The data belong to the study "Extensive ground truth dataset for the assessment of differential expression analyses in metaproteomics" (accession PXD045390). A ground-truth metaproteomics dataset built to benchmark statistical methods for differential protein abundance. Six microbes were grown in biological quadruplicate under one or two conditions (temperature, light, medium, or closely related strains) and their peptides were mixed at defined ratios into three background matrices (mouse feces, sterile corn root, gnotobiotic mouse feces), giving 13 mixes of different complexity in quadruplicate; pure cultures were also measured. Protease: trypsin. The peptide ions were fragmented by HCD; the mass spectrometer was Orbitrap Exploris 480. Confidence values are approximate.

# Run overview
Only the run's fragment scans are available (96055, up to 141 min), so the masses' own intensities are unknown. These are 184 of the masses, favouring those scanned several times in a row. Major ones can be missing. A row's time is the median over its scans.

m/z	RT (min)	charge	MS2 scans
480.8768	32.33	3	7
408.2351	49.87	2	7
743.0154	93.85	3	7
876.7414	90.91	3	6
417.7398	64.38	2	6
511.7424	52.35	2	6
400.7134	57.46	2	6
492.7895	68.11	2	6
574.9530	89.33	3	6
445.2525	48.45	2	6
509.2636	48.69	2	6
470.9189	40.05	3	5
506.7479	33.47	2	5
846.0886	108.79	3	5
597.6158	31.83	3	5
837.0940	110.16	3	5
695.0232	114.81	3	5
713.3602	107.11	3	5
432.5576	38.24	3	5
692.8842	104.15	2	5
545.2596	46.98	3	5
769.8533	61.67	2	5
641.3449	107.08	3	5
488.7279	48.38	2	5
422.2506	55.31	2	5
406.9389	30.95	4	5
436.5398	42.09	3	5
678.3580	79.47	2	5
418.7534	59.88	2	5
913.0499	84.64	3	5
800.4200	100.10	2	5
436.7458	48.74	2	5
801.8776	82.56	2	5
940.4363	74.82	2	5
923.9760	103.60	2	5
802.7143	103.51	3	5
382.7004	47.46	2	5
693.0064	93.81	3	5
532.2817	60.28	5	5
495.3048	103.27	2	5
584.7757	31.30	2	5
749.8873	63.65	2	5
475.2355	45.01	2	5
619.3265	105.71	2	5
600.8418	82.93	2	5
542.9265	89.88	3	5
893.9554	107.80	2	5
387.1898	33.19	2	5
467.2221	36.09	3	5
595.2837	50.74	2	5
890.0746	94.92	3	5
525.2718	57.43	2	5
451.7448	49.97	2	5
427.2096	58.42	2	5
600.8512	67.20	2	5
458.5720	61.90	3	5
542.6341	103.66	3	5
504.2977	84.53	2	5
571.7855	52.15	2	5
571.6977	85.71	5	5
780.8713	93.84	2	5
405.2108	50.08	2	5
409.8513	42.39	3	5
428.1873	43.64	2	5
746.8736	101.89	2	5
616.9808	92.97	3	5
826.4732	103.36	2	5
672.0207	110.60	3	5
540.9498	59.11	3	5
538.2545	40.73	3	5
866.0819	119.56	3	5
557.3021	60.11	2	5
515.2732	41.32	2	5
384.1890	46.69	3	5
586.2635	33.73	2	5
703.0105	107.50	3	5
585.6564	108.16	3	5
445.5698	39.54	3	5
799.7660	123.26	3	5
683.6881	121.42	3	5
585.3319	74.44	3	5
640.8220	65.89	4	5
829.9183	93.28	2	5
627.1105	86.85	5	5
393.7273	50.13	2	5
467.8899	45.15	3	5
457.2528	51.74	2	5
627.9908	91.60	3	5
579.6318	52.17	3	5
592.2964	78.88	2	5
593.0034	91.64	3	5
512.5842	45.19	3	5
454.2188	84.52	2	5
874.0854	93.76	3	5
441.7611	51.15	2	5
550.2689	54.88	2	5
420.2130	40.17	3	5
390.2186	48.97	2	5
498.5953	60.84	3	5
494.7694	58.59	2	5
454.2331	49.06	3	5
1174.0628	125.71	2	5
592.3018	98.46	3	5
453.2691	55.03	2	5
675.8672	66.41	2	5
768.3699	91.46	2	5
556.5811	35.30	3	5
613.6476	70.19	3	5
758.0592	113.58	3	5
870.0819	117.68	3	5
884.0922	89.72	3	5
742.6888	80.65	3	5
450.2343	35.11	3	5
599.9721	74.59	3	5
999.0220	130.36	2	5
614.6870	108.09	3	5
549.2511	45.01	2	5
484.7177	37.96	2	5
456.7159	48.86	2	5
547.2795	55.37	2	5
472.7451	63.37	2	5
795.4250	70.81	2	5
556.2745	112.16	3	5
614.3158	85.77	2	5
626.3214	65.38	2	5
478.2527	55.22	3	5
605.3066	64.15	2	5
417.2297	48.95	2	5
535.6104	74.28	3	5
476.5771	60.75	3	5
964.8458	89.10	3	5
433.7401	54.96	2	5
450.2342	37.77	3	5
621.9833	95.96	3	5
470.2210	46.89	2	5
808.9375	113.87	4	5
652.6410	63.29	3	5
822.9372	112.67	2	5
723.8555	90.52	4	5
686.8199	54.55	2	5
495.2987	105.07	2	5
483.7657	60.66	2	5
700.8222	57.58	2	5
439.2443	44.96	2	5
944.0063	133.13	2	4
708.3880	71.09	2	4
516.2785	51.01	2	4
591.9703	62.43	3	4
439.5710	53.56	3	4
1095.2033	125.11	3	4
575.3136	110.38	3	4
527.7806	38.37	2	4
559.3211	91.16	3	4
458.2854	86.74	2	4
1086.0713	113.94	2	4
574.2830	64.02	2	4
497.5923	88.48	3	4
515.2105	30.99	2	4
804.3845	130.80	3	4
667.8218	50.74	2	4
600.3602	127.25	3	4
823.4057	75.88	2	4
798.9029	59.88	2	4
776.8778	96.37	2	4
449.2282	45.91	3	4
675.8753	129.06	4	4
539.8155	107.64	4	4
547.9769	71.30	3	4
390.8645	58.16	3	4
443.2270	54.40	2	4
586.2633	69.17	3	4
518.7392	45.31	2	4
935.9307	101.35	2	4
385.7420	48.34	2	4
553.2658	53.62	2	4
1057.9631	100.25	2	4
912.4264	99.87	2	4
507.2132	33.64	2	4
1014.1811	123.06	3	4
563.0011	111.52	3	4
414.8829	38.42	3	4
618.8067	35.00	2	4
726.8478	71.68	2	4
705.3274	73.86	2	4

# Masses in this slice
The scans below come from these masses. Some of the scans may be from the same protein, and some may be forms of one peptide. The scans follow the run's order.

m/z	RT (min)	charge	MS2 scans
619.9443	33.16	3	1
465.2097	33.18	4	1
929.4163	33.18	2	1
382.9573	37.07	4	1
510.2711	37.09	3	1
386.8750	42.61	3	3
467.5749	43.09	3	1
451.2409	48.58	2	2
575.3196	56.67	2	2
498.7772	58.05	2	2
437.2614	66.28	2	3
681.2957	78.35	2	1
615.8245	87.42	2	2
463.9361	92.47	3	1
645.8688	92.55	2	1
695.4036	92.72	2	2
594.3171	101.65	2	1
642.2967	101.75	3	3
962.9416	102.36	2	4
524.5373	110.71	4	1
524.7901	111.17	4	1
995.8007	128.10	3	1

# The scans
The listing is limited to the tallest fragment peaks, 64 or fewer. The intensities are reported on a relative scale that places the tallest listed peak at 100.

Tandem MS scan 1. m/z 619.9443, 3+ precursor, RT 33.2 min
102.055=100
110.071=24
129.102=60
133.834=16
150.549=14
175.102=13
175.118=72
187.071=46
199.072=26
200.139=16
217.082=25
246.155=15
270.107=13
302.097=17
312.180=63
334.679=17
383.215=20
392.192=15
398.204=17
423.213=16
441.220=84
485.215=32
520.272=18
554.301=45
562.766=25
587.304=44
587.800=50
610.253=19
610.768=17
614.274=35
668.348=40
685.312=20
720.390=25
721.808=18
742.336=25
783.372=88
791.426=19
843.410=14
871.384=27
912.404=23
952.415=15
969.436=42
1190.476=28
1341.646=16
Ions assigned: a1 102.055 | y6 783.372 | y3 441.220 | y1 175.118 | y2 312.180 | internal-GE 187.071 | y4 554.301 | y8 969.436 | y5 668.348 | precursor-17^3 614.274 | y8^2 485.215 | b12 1190.476 | b9-18 871.384 | b2-18 199.072 | b2 217.082 | b8-18 742.336 | imm. H 110.071 | y7 912.404 | b7-18 685.312 | y13^2 721.808 | b4-18 398.204 | internal-GED 302.097 | y5^2 334.679 | y3-18 423.213 | internal-AK 200.139 | y6^2 392.192 | y8-17 952.415 | b3-18 270.107
Peptide matches:
- ESAKESAGEGEDNIEHR - confident
From: Beta-lactamase (RL1352, Q1MJL1, Rhizobium johnstonii)
Probable second peptide in the scan: IGEM[Oxidation]AVTHHAR (2+, m/z 619.31): y2 246.155 | y3 383.215 | y4 520.272 | y6 720.390 | y7 791.426

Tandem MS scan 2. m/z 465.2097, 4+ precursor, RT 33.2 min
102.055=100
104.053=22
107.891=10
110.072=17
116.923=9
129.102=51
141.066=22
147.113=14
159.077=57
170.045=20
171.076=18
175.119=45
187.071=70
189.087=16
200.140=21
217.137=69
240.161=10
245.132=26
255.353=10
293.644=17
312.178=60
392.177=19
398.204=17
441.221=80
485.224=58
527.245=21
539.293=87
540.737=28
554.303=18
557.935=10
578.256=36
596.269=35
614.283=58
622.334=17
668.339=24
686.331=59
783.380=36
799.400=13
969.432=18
Same neutral mass as scan 1, in a different charge state and at about the same time. Shared peaks include scan 1's y1, y2, y3, y4, y6, y8 and y8^2.
Ions assigned: a1 102.055 | y3 441.221 | internal-GE 187.071 | y2 312.178 | b6-18 614.283 | y8^2 485.224 | internal-SA 159.077 | y1 175.119 | y10^2 578.256 | y6 783.380 | y9-18^2 540.737 | internal-SA-18 141.066 | internal-AK 200.140 | b5-18 527.245 | y4 554.303 | y8 969.432 | b4-18 398.204 | imm. H 110.072 | a2 189.087
Peptide matches:
- ESAKESAGEGEDNIEHR - confident
From: Beta-lactamase (RL1352, Q1MJL1, Rhizobium johnstonii)

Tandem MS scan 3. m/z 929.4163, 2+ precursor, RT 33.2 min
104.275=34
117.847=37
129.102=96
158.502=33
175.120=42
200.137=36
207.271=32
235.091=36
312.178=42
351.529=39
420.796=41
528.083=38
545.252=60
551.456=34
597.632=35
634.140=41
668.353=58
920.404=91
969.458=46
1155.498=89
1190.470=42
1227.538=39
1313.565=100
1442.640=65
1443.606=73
The same neutral mass as scan 1, at another charge and at about the same time. Recurring here: scan 1's b12, y1, y2 and y5.
Ions assigned: y12 1313.565 | precursor-18^2 920.404 | y10 1155.498 | y13 1442.640 | b5 545.252 | y5 668.353 | b12 1190.470 | y1 175.120 | y2 312.178 | internal-AK 200.137
Peptide matches:
- ESAKESAGEGEDNIEHR - fairly confident
From: Beta-lactamase (RL1352, Q1MJL1, Rhizobium johnstonii)

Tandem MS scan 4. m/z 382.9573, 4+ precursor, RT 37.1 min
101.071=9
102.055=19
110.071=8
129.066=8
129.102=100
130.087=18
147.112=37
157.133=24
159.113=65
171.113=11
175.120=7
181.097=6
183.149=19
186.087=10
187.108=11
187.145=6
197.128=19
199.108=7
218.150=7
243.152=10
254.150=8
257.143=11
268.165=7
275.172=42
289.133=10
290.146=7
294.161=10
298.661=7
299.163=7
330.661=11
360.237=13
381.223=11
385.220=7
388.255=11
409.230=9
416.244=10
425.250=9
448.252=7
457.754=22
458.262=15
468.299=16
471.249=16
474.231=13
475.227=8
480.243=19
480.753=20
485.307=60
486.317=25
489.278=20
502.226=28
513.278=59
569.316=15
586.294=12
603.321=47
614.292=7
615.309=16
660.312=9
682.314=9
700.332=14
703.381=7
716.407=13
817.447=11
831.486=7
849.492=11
Ions assigned: y1-18 129.102 | y9-18^2 513.278 | y5 603.321 | y1 147.112 | internal-DRTE 502.226 | y8^2 457.754 | y4 489.278 | imm. E 102.055 | y1-17 130.087 | b5 615.309 | y6 716.407 | y3 360.237 | y5-17 586.294 | y7 817.447 | y7^2 409.230 | b3 385.220
Peptide matches:
- LDRTEPTLNEGRK - confident
From: Beta-lactamase (RL1352, Q1MJL1, Rhizobium johnstonii)
Probable second peptide in the scan: VREQM[Oxidation]PIGAK (3+, m/z 382.21): y2 218.150 | y3 275.172 | y4 388.255 | y5 485.307 | b5 660.312

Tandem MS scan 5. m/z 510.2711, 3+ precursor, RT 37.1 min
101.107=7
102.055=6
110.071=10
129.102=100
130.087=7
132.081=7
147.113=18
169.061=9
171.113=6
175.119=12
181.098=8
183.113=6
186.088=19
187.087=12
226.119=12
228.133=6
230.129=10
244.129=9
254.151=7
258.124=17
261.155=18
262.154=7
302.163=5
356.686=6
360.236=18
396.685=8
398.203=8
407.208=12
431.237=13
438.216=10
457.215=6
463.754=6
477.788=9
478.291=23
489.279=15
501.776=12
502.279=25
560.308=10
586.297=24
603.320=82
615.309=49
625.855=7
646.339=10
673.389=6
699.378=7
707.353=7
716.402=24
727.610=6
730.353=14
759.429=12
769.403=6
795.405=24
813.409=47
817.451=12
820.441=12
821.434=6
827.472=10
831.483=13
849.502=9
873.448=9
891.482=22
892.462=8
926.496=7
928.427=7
The same neutral mass as scan 4, at another charge and at about the same time. The peaks in common include scan 4's b5, y1, y3, y4, y5, y6 and y7.
Ions assigned: y1-18 129.102 | y5 603.320 | b5 615.309 | b7 813.409 | y6 716.402 | y5-17 586.297 | b7-18 795.405 | y1 147.113 | y3 360.236 | y4 489.279 | y7 817.451 | b7^2 407.208 | b7-18^2 398.203 | y1-17 130.087 | imm. K 101.107 | y6-17 699.378 | b8 926.496 | b6^2 356.686 | internal-NEGR 457.215 | b8^2 463.754 | imm. E 102.055 | y5^2 302.163
Peptide matches:
- LDRTEPTLNEGRK - confident
From: Beta-lactamase (RL1352, Q1MJL1, Rhizobium johnstonii)

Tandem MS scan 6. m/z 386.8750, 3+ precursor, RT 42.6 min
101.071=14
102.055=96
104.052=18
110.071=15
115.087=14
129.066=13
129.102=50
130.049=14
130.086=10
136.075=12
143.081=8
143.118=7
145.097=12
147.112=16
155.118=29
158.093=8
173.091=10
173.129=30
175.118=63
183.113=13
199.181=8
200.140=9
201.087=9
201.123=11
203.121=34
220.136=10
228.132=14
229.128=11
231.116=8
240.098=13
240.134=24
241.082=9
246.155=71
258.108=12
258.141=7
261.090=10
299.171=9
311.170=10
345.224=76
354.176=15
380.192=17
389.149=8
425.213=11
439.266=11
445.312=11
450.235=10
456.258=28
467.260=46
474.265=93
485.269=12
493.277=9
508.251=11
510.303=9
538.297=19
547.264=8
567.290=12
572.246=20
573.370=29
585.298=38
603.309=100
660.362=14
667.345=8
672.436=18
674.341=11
Ions assigned: y5 603.309 | a1 102.055 | y4 474.265 | y3 345.224 | y2 246.155 | y1 175.118 | b4-18 467.260 | y5-18 585.298 | y4-18 456.258 | b2-18 240.134 | b5-18 538.297 | b3-18 354.176 | internal-NL 228.132 | b4 485.269 | y2-17 229.128 | y6 674.341 | internal-AE-28 173.091 | internal-AE 201.087 | internal-NLA 299.171 | internal-NL-28 200.140 | b6-18 667.345 | y1-17 158.093 | b2 258.141
Peptide matches:
- EKNLAEEVAR - confident
From: Sorbitol dehydrogenase, determined experimentally to be required for growth on sorbitol (sorD, Q1M604, Rhizobium johnstonii)

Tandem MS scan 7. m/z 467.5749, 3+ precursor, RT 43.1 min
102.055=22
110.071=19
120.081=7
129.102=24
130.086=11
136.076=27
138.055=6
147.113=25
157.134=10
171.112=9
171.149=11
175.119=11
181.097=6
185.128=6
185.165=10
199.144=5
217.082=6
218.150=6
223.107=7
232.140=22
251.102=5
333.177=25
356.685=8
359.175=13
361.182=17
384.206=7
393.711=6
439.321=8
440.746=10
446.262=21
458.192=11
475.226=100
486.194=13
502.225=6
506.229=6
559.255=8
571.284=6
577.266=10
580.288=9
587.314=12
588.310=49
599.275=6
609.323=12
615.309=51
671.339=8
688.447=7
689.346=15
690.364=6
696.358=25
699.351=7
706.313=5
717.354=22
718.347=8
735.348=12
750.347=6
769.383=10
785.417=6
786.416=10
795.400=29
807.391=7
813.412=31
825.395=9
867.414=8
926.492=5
Against scan 5, this peptide measures about 128.09 Da lighter. Recurring here: that scan's b5, b6^2, b7 and b8. Moved by the same mass: that scan's y3 to 232.140 (y2 here), y4 to 361.182 (y3 here), y5 to 475.226 (y4 here), y6 to 588.310 (y5 here).
Ions assigned: y4 475.226 | b5 615.309 | y5 588.310 | b7 813.412 | b7-18 795.400 | y2 232.140 | imm. E 102.055 | y3 361.182 | a5 587.314 | y1 175.119 | y7 786.416 | y7-17 769.383 | b6^2 356.685 | y7^2 393.711 | y5-17 571.284 | internal-DRTE 502.225 | y3^2 181.097 | a7 785.417 | b8 926.492
Peptide matches:
- LDRTEPTLNEGR - confident
From: Beta-lactamase (RL1352, Q1MJL1, Rhizobium johnstonii)
Probable second peptide in the scan: M[Oxidation]KETAESYLGEK (3+, m/z 467.89): y1 147.113 | y3 333.177 | y4 446.262 | b4 506.229 | b5 577.266 | y5 609.323 | y6 696.358 | y7 825.395

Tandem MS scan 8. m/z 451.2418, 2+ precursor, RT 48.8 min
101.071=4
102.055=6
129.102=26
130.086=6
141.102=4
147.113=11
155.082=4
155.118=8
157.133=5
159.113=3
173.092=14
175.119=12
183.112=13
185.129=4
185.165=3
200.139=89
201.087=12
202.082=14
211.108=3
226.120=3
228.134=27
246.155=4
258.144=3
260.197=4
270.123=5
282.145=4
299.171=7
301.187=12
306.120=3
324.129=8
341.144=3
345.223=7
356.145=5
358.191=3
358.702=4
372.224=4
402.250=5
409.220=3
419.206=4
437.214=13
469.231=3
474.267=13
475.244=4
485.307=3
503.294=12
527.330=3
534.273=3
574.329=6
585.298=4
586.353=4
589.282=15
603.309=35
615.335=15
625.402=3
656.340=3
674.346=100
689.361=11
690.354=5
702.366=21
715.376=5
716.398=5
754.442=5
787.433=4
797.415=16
Compared with scan 6, this peptide measures about 257.13 Da lighter. The peaks in common include scan 6's y1, y2, y3, y4, y5 and y6. Moved by the same mass: scan 6's b4 to 228.134 (b2 here).
Ions assigned: y6 674.346 | a2 200.139 | y5 603.309 | b2 228.134 | internal-AE-28 173.092 | y4 474.267 | y1 175.119 | internal-AE 201.087 | b3 299.171 | y3 345.223 | imm. E 102.055 | internal-LA-28 157.133 | internal-LA 185.129 | y5-18 585.298 | y7 787.433 | b3-17 282.145 | y2 246.155 | y6-18 656.340 | b2-17 211.108
Peptide matches:
- NLAEEVAR - confident
From: Sorbitol dehydrogenase, determined experimentally to be required for growth on sorbitol (sorD, Q1M604, Rhizobium johnstonii)
Probable second peptide in the scan: SNLTIAPGK (2+, m/z 450.76): y1 147.113 | b2 202.082 | y3 301.187 | y4 372.224 | y5 485.307 | y6 586.353

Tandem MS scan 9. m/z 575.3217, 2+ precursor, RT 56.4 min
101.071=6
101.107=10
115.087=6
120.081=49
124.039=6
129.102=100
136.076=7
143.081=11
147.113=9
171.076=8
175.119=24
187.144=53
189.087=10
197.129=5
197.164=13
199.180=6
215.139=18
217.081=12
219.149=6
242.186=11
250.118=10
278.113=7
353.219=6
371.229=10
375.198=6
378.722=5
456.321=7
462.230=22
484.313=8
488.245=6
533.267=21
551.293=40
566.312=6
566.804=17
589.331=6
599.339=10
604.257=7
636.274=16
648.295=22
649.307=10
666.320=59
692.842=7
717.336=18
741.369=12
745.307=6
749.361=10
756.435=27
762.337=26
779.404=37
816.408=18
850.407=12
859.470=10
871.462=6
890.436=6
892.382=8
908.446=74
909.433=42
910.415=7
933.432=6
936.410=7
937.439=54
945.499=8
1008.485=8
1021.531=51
Ions assigned: none made
Peptide matches: no peptide assigned
A peptide near this m/z would explain some peaks: TDSGKDIVFNDASAER (3+, m/z 575.61): y1 175.119 | b2 217.081 | y3 375.198 | y4 462.230 | y5 533.267 | b6 604.257 | y6 648.295 | b7 717.336 | y7 762.337 | b8 816.408

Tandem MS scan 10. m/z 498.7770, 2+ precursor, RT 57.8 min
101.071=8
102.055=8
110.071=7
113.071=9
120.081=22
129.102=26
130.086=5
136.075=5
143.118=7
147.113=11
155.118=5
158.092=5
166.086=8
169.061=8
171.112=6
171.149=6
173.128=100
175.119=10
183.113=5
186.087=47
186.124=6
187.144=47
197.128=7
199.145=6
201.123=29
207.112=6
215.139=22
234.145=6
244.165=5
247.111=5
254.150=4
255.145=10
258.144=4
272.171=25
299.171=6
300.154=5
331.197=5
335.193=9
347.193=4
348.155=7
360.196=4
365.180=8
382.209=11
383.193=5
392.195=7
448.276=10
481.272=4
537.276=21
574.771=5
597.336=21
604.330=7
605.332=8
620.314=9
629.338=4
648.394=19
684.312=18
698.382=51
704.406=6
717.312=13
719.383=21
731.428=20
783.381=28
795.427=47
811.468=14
Ions assigned: none made
Peptide matches: no confident match

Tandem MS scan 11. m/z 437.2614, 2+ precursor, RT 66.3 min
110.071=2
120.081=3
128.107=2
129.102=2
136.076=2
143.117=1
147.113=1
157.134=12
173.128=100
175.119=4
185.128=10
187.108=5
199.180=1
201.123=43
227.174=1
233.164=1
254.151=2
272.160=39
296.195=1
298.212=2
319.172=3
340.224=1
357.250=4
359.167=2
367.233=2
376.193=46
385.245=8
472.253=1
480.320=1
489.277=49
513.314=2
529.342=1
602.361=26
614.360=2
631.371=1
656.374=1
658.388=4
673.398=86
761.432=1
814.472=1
Ions assigned: a2 173.128 | y7 673.398 | y5 489.277 | y4 376.193 | b2 201.123 | b3 272.160 | y6 602.361 | internal-IA-28 157.134 | internal-IA 185.128 | b4 385.245 | y1 175.119 | a4 357.250 | y3 319.172 | b4-18 367.233 | internal-IAL 298.212 | y4-17 359.167 | b3-18 254.151 | y7-17 656.374 | internal-LL 227.174 | internal-LL-28 199.180 | b5-18 480.320 | y5-17 472.253
Peptide matches:
- SIALLGSGR - confident
From: Sorbitol dehydrogenase, determined experimentally to be required for growth on sorbitol (sorD, Q1M604, Rhizobium johnstonii)

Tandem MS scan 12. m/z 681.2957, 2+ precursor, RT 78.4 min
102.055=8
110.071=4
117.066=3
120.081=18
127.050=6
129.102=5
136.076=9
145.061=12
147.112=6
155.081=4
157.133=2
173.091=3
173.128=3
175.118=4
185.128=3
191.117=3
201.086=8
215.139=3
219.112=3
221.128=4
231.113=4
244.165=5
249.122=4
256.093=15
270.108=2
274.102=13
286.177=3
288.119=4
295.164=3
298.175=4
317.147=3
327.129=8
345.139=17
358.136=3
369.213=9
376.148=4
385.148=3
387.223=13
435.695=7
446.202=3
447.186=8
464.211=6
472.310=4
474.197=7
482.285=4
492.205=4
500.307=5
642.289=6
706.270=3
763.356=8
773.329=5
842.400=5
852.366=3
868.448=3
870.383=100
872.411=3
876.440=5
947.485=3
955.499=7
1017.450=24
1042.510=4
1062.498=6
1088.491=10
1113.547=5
Ions assigned: y7 870.383 | y8 1017.450 | imm. F 120.081 | b4 345.139 | b3-18 256.093 | b3 274.102 | b2 145.061 | y9 1088.491 | imm. E 102.055 | internal-EA 201.086 | b4-18 327.129 | b5-18 474.197 | y7^2 435.695 | y5 642.289 | b2-18 127.050 | a5 464.211 | y1 147.112 | y1-18 129.102 | y6 773.329 | internal-TF-28 221.128 | internal-SEA 288.119 | b5 492.205 | internal-TF 249.122 | internal-TF-18 231.113 | internal-EA-28 173.091 | a2 117.066 | internal-AF 219.112 | y7-18 852.366 | internal-AF-28 191.117 | internal-SEA-18 270.108
Peptide matches:
- GSEAFPMC[Carbamidomethyl]STFK - confident
From: Beta-lactamase (RL1352, Q1MJL1, Rhizobium johnstonii)

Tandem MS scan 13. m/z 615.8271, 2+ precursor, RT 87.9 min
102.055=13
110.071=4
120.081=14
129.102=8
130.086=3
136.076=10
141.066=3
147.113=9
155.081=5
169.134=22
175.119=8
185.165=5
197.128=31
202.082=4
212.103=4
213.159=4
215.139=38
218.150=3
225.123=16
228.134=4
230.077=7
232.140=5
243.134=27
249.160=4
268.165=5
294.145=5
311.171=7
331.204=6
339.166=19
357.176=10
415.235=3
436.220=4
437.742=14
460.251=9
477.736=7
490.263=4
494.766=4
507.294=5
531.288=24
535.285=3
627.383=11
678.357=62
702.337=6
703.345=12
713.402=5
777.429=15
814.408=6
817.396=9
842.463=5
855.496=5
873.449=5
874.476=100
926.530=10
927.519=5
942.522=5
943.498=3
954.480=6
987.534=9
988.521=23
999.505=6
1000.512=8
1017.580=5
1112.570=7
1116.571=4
Ions assigned: y8 874.476 | y6 678.357 | a2 215.139 | internal-PV 197.128 | b2 243.134 | y5 531.288 | y9 988.521 | internal-PV-28 169.134 | b3-18 339.166 | b2-18 225.123 | y7 777.429 | y8^2 437.742 | imm. F 120.081 | a1 102.055 | b3 357.176 | y4 460.251 | y1 175.119 | internal-NPV 311.171 | b9 999.505 | y2 232.140 | internal-LN 228.134 | internal-NP 212.103 | y9^2 494.766 | b4-18 436.220 | internal-PVFA 415.235 | b5-18 535.285
Peptide matches:
- ELNPVFAEVGR - confident
From: Beta-lactamase (RL1352, Q1MJL1, Rhizobium johnstonii)

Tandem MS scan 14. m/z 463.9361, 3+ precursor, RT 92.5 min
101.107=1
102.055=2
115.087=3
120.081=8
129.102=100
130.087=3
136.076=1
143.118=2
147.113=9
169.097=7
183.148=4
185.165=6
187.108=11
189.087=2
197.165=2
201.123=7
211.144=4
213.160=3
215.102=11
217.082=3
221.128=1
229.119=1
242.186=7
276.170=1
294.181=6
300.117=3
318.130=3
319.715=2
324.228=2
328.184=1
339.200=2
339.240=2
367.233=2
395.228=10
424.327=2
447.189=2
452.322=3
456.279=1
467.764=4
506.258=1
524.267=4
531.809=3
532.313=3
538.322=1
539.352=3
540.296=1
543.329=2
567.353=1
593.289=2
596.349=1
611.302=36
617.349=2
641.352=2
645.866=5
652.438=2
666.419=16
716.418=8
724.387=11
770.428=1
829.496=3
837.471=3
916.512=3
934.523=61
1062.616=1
Ions assigned: y1-18 129.102 | y8 934.523 | y5 611.302 | b6 666.419 | b2 215.102 | y6 724.387 | a2 187.108 | y3 395.228 | y1 147.113 | imm. F 120.081 | internal-LK 242.186 | internal-IS 201.123 | y2 294.181 | y11^2 645.866 | internal-PL 211.144 | y4 524.267 | y8^2 467.764 | internal-PL-28 183.148 | internal-SE 217.082 | y7 837.471 | y9^2 M+1 532.313 | y8-18 916.512 | y9^2 531.809 | internal-SET 318.130 | internal-LKPL 452.322 | y1-17 130.087 | internal-SET-18 300.117 | y5-18 593.289 | internal-SE-28 189.087 | internal-PLI 324.228 | internal-LKP 339.240 | internal-PLISET 641.352 | imm. E 102.055 | internal-DL 229.119 | y4-18 506.258 | b3 328.184 | y2-18 276.170 | imm. K 101.107 | b4 456.279 | y9 1062.616
Peptide matches:
- VDLKPLISETFK - confident
From: Sorbitol dehydrogenase, determined experimentally to be required for growth on sorbitol (sorD, Q1M604, Rhizobium johnstonii)

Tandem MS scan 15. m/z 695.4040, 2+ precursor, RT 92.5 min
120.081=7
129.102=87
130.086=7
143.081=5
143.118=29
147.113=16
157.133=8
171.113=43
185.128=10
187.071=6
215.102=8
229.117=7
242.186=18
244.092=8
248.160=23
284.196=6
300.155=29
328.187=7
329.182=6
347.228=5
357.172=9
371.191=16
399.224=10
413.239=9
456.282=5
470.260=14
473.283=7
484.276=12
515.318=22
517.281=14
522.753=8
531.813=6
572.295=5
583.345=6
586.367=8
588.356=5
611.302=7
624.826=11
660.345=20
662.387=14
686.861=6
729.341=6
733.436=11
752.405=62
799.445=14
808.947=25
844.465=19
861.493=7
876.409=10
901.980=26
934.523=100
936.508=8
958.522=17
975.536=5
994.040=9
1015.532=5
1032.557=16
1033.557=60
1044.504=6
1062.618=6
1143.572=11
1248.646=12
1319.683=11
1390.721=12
The same neutral mass as scan 14, in a different charge state and at about the same time. The peaks in common include scan 14's b2, b3, b4, y1, y5, y8, y9 and y9^2.
Ions assigned: y8 934.523 | y1-18 129.102 | y1 147.113 | b2 215.102 | b3 328.187 | y1-17 130.086 | imm. F 120.081 | y5 611.302 | y9 1062.618 | y9^2 531.813 | b4 456.282 | y10^2 588.356
Peptide matches:
- VDLKPLISETFK - fairly confident
From: Sorbitol dehydrogenase, determined experimentally to be required for growth on sorbitol (sorD, Q1M604, Rhizobium johnstonii)
Probable second peptide in the scan: VALDAILAASQPHHFPAVTK (3+, m/z 696.05): b2 171.113 | y2 248.160 | b3 284.196 | y3 347.228 | b4 399.224 | b5 470.260 | y5 515.318 | b6 583.345 | y6 662.387 | y7 799.445 | y8 936.508 | y9 1033.557 | y11 1248.646 | y12 1319.683 | y13 1390.721

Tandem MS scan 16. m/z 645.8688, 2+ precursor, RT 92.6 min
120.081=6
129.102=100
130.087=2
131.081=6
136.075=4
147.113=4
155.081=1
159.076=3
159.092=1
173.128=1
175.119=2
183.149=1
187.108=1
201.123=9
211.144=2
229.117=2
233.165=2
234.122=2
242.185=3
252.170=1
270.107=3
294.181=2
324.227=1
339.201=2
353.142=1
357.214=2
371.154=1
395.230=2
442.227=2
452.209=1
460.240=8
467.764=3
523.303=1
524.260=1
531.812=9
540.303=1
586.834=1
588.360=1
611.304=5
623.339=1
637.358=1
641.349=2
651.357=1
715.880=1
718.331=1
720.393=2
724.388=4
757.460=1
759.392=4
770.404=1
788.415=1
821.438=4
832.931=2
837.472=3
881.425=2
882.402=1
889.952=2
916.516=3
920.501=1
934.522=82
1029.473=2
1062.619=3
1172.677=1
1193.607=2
Against scan 14, the neutral mass is about 99.06 Da lighter. Shared peaks include that scan's y3, y5, y6, y7, y8, y8^2, y9 and y9^2. Moved by the same mass: that scan's b3 to 229.117 (b2 here), b4 to 357.214 (b3 here).
Ions assigned: y1-18 129.102 | y8 934.522 | a2 201.123 | y9^2 531.812 | imm. F 120.081 | y5 611.304 | y1 147.113 | y6 724.388 | y8^2 467.764 | y7 837.472 | internal-LK 242.185 | y8-18 916.516 | y9 1062.619 | y2 294.181 | y3 395.230 | b3-18 339.201 | b2 229.117 | y1-17 130.087 | internal-PLISET 641.349 | internal-PL 211.144 | b3 357.214 | y10^2 588.360 | internal-PLISE 540.303 | precursor-17^2 637.358 | y9-17^2 523.303 | internal-PL-28 183.149 | internal-PLI 324.227
Peptide matches:
- DLKPLISETFK - confident
From: Sorbitol dehydrogenase, determined experimentally to be required for growth on sorbitol (sorD, Q1M604, Rhizobium johnstonii)

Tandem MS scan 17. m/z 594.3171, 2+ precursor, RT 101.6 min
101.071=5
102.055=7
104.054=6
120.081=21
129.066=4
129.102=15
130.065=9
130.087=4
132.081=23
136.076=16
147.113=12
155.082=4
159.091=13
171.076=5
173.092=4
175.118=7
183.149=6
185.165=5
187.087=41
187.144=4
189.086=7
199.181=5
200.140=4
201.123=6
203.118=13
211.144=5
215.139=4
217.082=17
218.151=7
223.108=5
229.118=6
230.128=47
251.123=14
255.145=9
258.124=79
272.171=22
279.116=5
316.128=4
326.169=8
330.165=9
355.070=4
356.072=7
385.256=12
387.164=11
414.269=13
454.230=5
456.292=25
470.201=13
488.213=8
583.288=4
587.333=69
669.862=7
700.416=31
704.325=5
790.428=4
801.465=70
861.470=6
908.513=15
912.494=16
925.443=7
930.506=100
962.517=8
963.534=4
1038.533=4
Ions assigned: y8 930.506 | b2 258.124 | y7 801.465 | y5 587.333 | a2 230.128 | y6 700.416 | y4 456.292 | y2 272.171 | y8-18 912.494 | b4-18 470.201 | imm. W 159.091 | y3 385.256 | b3 387.164 | y2-17 255.145 | b4 488.213 | imm. E 102.055 | y1 175.118 | imm. M 104.054 | internal-LP-28 183.149 | internal-LP 211.144 | internal-TI 215.139 | internal-TI-28 187.144 | internal-WE 316.128 | b5-18 583.288
Peptide matches:
- AWETIMALPR - confident
From: Sorbitol dehydrogenase, determined experimentally to be required for growth on sorbitol (sorD, Q1M604, Rhizobium johnstonii)

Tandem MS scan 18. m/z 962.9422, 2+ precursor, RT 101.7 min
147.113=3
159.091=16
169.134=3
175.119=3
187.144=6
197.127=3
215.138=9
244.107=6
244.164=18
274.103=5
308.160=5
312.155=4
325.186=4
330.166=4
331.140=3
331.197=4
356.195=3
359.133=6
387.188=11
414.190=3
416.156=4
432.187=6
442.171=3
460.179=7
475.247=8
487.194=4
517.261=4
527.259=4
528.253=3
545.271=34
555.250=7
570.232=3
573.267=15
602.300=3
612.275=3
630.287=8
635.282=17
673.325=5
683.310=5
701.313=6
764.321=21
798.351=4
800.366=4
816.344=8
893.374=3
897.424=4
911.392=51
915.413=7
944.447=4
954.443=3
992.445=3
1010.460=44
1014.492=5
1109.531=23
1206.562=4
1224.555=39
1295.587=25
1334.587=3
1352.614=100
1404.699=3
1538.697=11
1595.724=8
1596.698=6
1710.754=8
Ions assigned: y13 1352.614 | y8 911.392 | y9 1010.460 | y11 1224.555 | a5 545.271 | y12 1295.587 | y10 1109.531 | y7 764.321 | y2 244.164 | y6 635.282 | imm. W 159.091 | b5 573.267 | y14 1538.697 | b4 387.188 | b2 215.138 | b8 816.344 | y16 1710.754 | y15 1595.724 | y5 475.247 | b6 630.287 | internal-TDGW 460.179 | b9 915.413 | b5-18 555.250 | internal-GW 244.107 | internal-DGW 359.133 | b7 701.313 | a2 187.144 | a7 673.325 | b10 1014.492 | b7-18 683.310 | internal-TDG 274.103 | b9-18 897.424 | b3-18 312.155 | y11-18 1206.562 | b3 330.166 | y15^2 798.351 | internal-DGWG 416.156 | y3 331.197 | b2-18 197.127 | y8-18 893.374 | y9-18 992.445 | y13-18 1334.587 | b6-18 612.275 | precursor-17^2 954.443 | y1 147.113
Peptide matches:
- LTDGWGADVVFEC[Carbamidomethyl]SGSPK - confident
From: Sorbitol dehydrogenase, determined experimentally to be required for growth on sorbitol (sorD, Q1M604, Rhizobium johnstonii)

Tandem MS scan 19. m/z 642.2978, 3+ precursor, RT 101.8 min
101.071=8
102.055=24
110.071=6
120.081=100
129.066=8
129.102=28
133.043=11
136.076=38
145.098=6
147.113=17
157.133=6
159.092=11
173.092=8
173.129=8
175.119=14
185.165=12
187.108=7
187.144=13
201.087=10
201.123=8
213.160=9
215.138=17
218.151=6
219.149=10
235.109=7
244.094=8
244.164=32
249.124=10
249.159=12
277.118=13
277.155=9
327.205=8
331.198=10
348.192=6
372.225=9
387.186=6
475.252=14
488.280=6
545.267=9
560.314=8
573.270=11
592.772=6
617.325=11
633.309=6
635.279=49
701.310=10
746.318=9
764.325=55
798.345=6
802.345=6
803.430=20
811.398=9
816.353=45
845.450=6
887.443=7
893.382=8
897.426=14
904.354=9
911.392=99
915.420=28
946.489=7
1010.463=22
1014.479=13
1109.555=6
Same neutral mass as scan 18, in a different charge state and at about the same time. Recurring here: scan 18's y1, y2, y3, y5, y6, y7, y8 and y9.
Ions assigned: imm. F 120.081 | y8 911.392 | y7 764.325 | y6 635.279 | b8 816.353 | y2 244.164 | b9 915.420 | y1-18 129.102 | imm. E 102.055 | y9 1010.463 | y1 147.113 | b2 215.138 | y5 475.252 | a2 187.144 | internal-FE 277.118 | b10 1014.479 | imm. W 159.092 | b5 573.270 | imm. C(cam) 133.043 | internal-FE-28 249.124 | y3 331.198 | y7-18 746.318 | internal-GA-28 101.071 | y8-18 893.382 | internal-GA 129.066 | internal-GAD 244.094 | b4 387.186 | b8-18 798.345
Peptide matches:
- LTDGWGADVVFEC[Carbamidomethyl]SGSPK - confident
From: Sorbitol dehydrogenase, determined experimentally to be required for growth on sorbitol (sorD, Q1M604, Rhizobium johnstonii)

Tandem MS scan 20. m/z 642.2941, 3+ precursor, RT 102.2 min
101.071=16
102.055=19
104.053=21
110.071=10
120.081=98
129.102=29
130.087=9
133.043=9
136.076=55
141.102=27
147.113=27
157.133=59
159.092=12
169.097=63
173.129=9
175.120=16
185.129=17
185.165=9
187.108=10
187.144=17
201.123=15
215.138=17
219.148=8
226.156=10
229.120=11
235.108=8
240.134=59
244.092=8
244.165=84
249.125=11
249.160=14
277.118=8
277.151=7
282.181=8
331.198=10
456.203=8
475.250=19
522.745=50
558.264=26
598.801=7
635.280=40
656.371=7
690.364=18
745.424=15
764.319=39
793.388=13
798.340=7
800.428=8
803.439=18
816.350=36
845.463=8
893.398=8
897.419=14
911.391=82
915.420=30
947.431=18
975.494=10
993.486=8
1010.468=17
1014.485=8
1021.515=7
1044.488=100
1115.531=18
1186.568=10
Same neutral mass as scan 18, at another charge and at about the same time. Shared peaks include scan 18's y1, y2, y3, y5, y6, y7, y8 and y9.
Ions assigned: imm. F 120.081 | y2 244.165 | y8 911.391 | y6 635.280 | y7 764.319 | b8 816.350 | b9 915.420 | y1-18 129.102 | y1 147.113 | y5 475.250 | imm. E 102.055 | a2 187.144 | y9 1010.468 | b2 215.138 | b9-18 897.419 | imm. W 159.092 | internal-FE-28 249.125 | y5-18^2 229.120 | y3 331.198 | y2-18 226.156 | y1-17 130.087 | imm. C(cam) 133.043 | internal-FE 277.118 | internal-GAD 244.092 | y8^2 456.203 | b10 1014.485 | b8-18 798.340
Peptide matches:
- LTDGWGADVVFEC[Carbamidomethyl]SGSPK - confident
From: Sorbitol dehydrogenase, determined experimentally to be required for growth on sorbitol (sorD, Q1M604, Rhizobium johnstonii)

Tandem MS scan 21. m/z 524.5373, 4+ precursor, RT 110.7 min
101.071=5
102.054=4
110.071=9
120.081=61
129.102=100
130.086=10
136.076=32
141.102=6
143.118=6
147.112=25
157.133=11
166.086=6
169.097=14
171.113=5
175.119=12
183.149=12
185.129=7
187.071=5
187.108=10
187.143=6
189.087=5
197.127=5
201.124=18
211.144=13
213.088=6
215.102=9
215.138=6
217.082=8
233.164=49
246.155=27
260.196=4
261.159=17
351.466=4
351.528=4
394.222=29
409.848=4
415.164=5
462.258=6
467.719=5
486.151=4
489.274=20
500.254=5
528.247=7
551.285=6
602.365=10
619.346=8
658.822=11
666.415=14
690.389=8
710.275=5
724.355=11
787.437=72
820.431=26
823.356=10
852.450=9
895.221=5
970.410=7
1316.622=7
Against scan 15, this peptide measures about 705.33 Da heavier. The peaks in common include scan 15's b2 and y1. Shifted by that mass: scan 15's y5 to 1316.622 (y11 here).
Ions assigned: y1-18 129.102 | imm. F 120.081 | y14^2 820.431 | y1 147.112 | b6 666.415 | y6 724.355 | y11^2 658.822 | y1-17 130.086 | a2 187.108 | b2 215.102 | y7 852.450 | y11 1316.622 | y4 462.258 | y8^2 500.254 | imm. E 102.054 | y2 260.196
Peptide matches:
- VDLKPLISETFKFDDSIK - confident
From: Sorbitol dehydrogenase, determined experimentally to be required for growth on sorbitol (sorD, Q1M604, Rhizobium johnstonii)

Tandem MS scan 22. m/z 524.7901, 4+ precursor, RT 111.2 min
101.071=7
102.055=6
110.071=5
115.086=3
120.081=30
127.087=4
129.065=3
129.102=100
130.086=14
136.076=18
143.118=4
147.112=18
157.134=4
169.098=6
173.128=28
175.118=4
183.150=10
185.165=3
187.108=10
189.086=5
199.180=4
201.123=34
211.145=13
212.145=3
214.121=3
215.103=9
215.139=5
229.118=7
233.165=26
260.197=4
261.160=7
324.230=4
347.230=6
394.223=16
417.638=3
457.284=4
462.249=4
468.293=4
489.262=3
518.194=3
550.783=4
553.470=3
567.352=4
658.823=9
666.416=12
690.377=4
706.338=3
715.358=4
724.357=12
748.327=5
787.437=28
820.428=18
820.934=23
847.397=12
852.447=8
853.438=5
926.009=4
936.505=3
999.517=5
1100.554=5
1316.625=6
Ions assigned: y1-18 129.102 | imm. F 120.081 | y14^2 M+1 820.934 | y14^2 820.428 | y1 147.112 | y1-17 130.086 | b6 666.416 | y6 724.357 | a2 187.108 | y11^2 658.823 | b2 215.103 | y7 852.447 | y11 1316.625 | y3 347.230 | imm. E 102.055 | y9 1100.554 | y8 999.517 | y2 260.197 | y12^2 715.358 | y4 462.249 | y9^2 550.783 | internal-PLI 324.230 | y6-18 706.338
Peptide matches:
- VDLKPLISETFKFDDSIK via the M+1 peak - confident
From: Sorbitol dehydrogenase, determined experimentally to be required for growth on sorbitol (sorD, Q1M604, Rhizobium johnstonii)

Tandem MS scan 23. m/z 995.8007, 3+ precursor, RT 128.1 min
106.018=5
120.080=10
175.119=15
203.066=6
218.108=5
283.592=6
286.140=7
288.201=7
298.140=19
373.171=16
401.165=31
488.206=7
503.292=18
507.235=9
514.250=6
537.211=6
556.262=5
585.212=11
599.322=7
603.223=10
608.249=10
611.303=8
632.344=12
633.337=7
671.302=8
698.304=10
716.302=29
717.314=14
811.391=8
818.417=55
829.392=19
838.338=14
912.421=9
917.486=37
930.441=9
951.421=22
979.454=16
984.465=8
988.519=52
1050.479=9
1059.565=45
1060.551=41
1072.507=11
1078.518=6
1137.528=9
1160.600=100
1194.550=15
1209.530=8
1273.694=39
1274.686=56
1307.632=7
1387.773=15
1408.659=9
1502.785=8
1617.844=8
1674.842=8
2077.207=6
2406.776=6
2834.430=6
Ions assigned: y15^2 818.417 | b4-18 401.165 | y8 951.421 | y11 1194.550 | y1 175.119 | y7 838.338 | y5 608.249 | y9 1050.479 | y13 1408.659 | y10 1137.528 | y16-18 1674.842 | y12 1307.632 | y4 537.211
Peptide matches:
- DTTTPDAM[Oxidation]LDTLGNLTLGSVLTEASC[Carbamidomethyl]DR via the M+2 peak - leaning
- DTTTPDAM[Oxidation]LDTLGN[Deamidated]LTLGSVLTEASC[Carbamidomethyl]DR via the M+1 peak - doubtful
From: Beta-lactamase (RL1352, Q1MJL1, Rhizobium johnstonii)

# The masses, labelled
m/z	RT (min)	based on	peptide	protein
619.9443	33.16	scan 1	ESAKESAGEGEDNIEHR	Beta-lactamase (Q1MJL1)
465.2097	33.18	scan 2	ESAKESAGEGEDNIEHR	Beta-lactamase (Q1MJL1)
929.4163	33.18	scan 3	ESAKESAGEGEDNIEHR	Beta-lactamase (Q1MJL1)
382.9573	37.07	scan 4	LDRTEPTLNEGRK	Beta-lactamase (Q1MJL1)
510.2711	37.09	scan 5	LDRTEPTLNEGRK	Beta-lactamase (Q1MJL1)
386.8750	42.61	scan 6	EKNLAEEVAR	sorD
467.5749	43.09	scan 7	LDRTEPTLNEGR	Beta-lactamase (Q1MJL1)
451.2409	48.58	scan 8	NLAEEVAR	sorD
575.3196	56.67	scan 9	unassigned	-
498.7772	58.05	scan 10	unassigned	-
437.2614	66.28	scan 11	SIALLGSGR	sorD
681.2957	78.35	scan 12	GSEAFPMC[Carbamidomethyl]STFK	Beta-lactamase (Q1MJL1)
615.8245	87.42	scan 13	ELNPVFAEVGR	Beta-lactamase (Q1MJL1)
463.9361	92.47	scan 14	VDLKPLISETFK	sorD
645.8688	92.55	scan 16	DLKPLISETFK	sorD
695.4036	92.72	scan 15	VDLKPLISETFK	sorD
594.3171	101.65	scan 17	AWETIMALPR	sorD
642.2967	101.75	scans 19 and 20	LTDGWGADVVFEC[Carbamidomethyl]SGSPK	sorD
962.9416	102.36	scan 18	LTDGWGADVVFEC[Carbamidomethyl]SGSPK	sorD
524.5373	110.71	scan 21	VDLKPLISETFKFDDSIK	sorD
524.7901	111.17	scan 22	VDLKPLISETFKFDDSIK via the M+1 peak	sorD
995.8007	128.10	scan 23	DTTTPDAM[Oxidation]LDTLGNLTLGSVLTEASC[Carbamidomethyl]DR via the M+2 peak (uncertain)	Beta-lactamase (Q1MJL1)

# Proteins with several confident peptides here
- Scans 1, 2, 3, 4, 5, 7, 12, 13 and 23: 6 peptides of Beta-lactamase (RL1352, Q1MJL1, Rhizobium johnstonii). These scans cover residues 32-48, 77-88, 178-190, 195-222 and 288-298 of its 304 residues.
- Scans 6, 8, 11, 14, 15, 16, 17, 18, 19, 20, 21 and 22: 8 peptides of Sorbitol dehydrogenase, determined experimentally to be required for growth on sorbitol (sorD, Q1M604, Rhizobium johnstonii). These scans cover residues 222-259 and 301-327 of its 347 residues.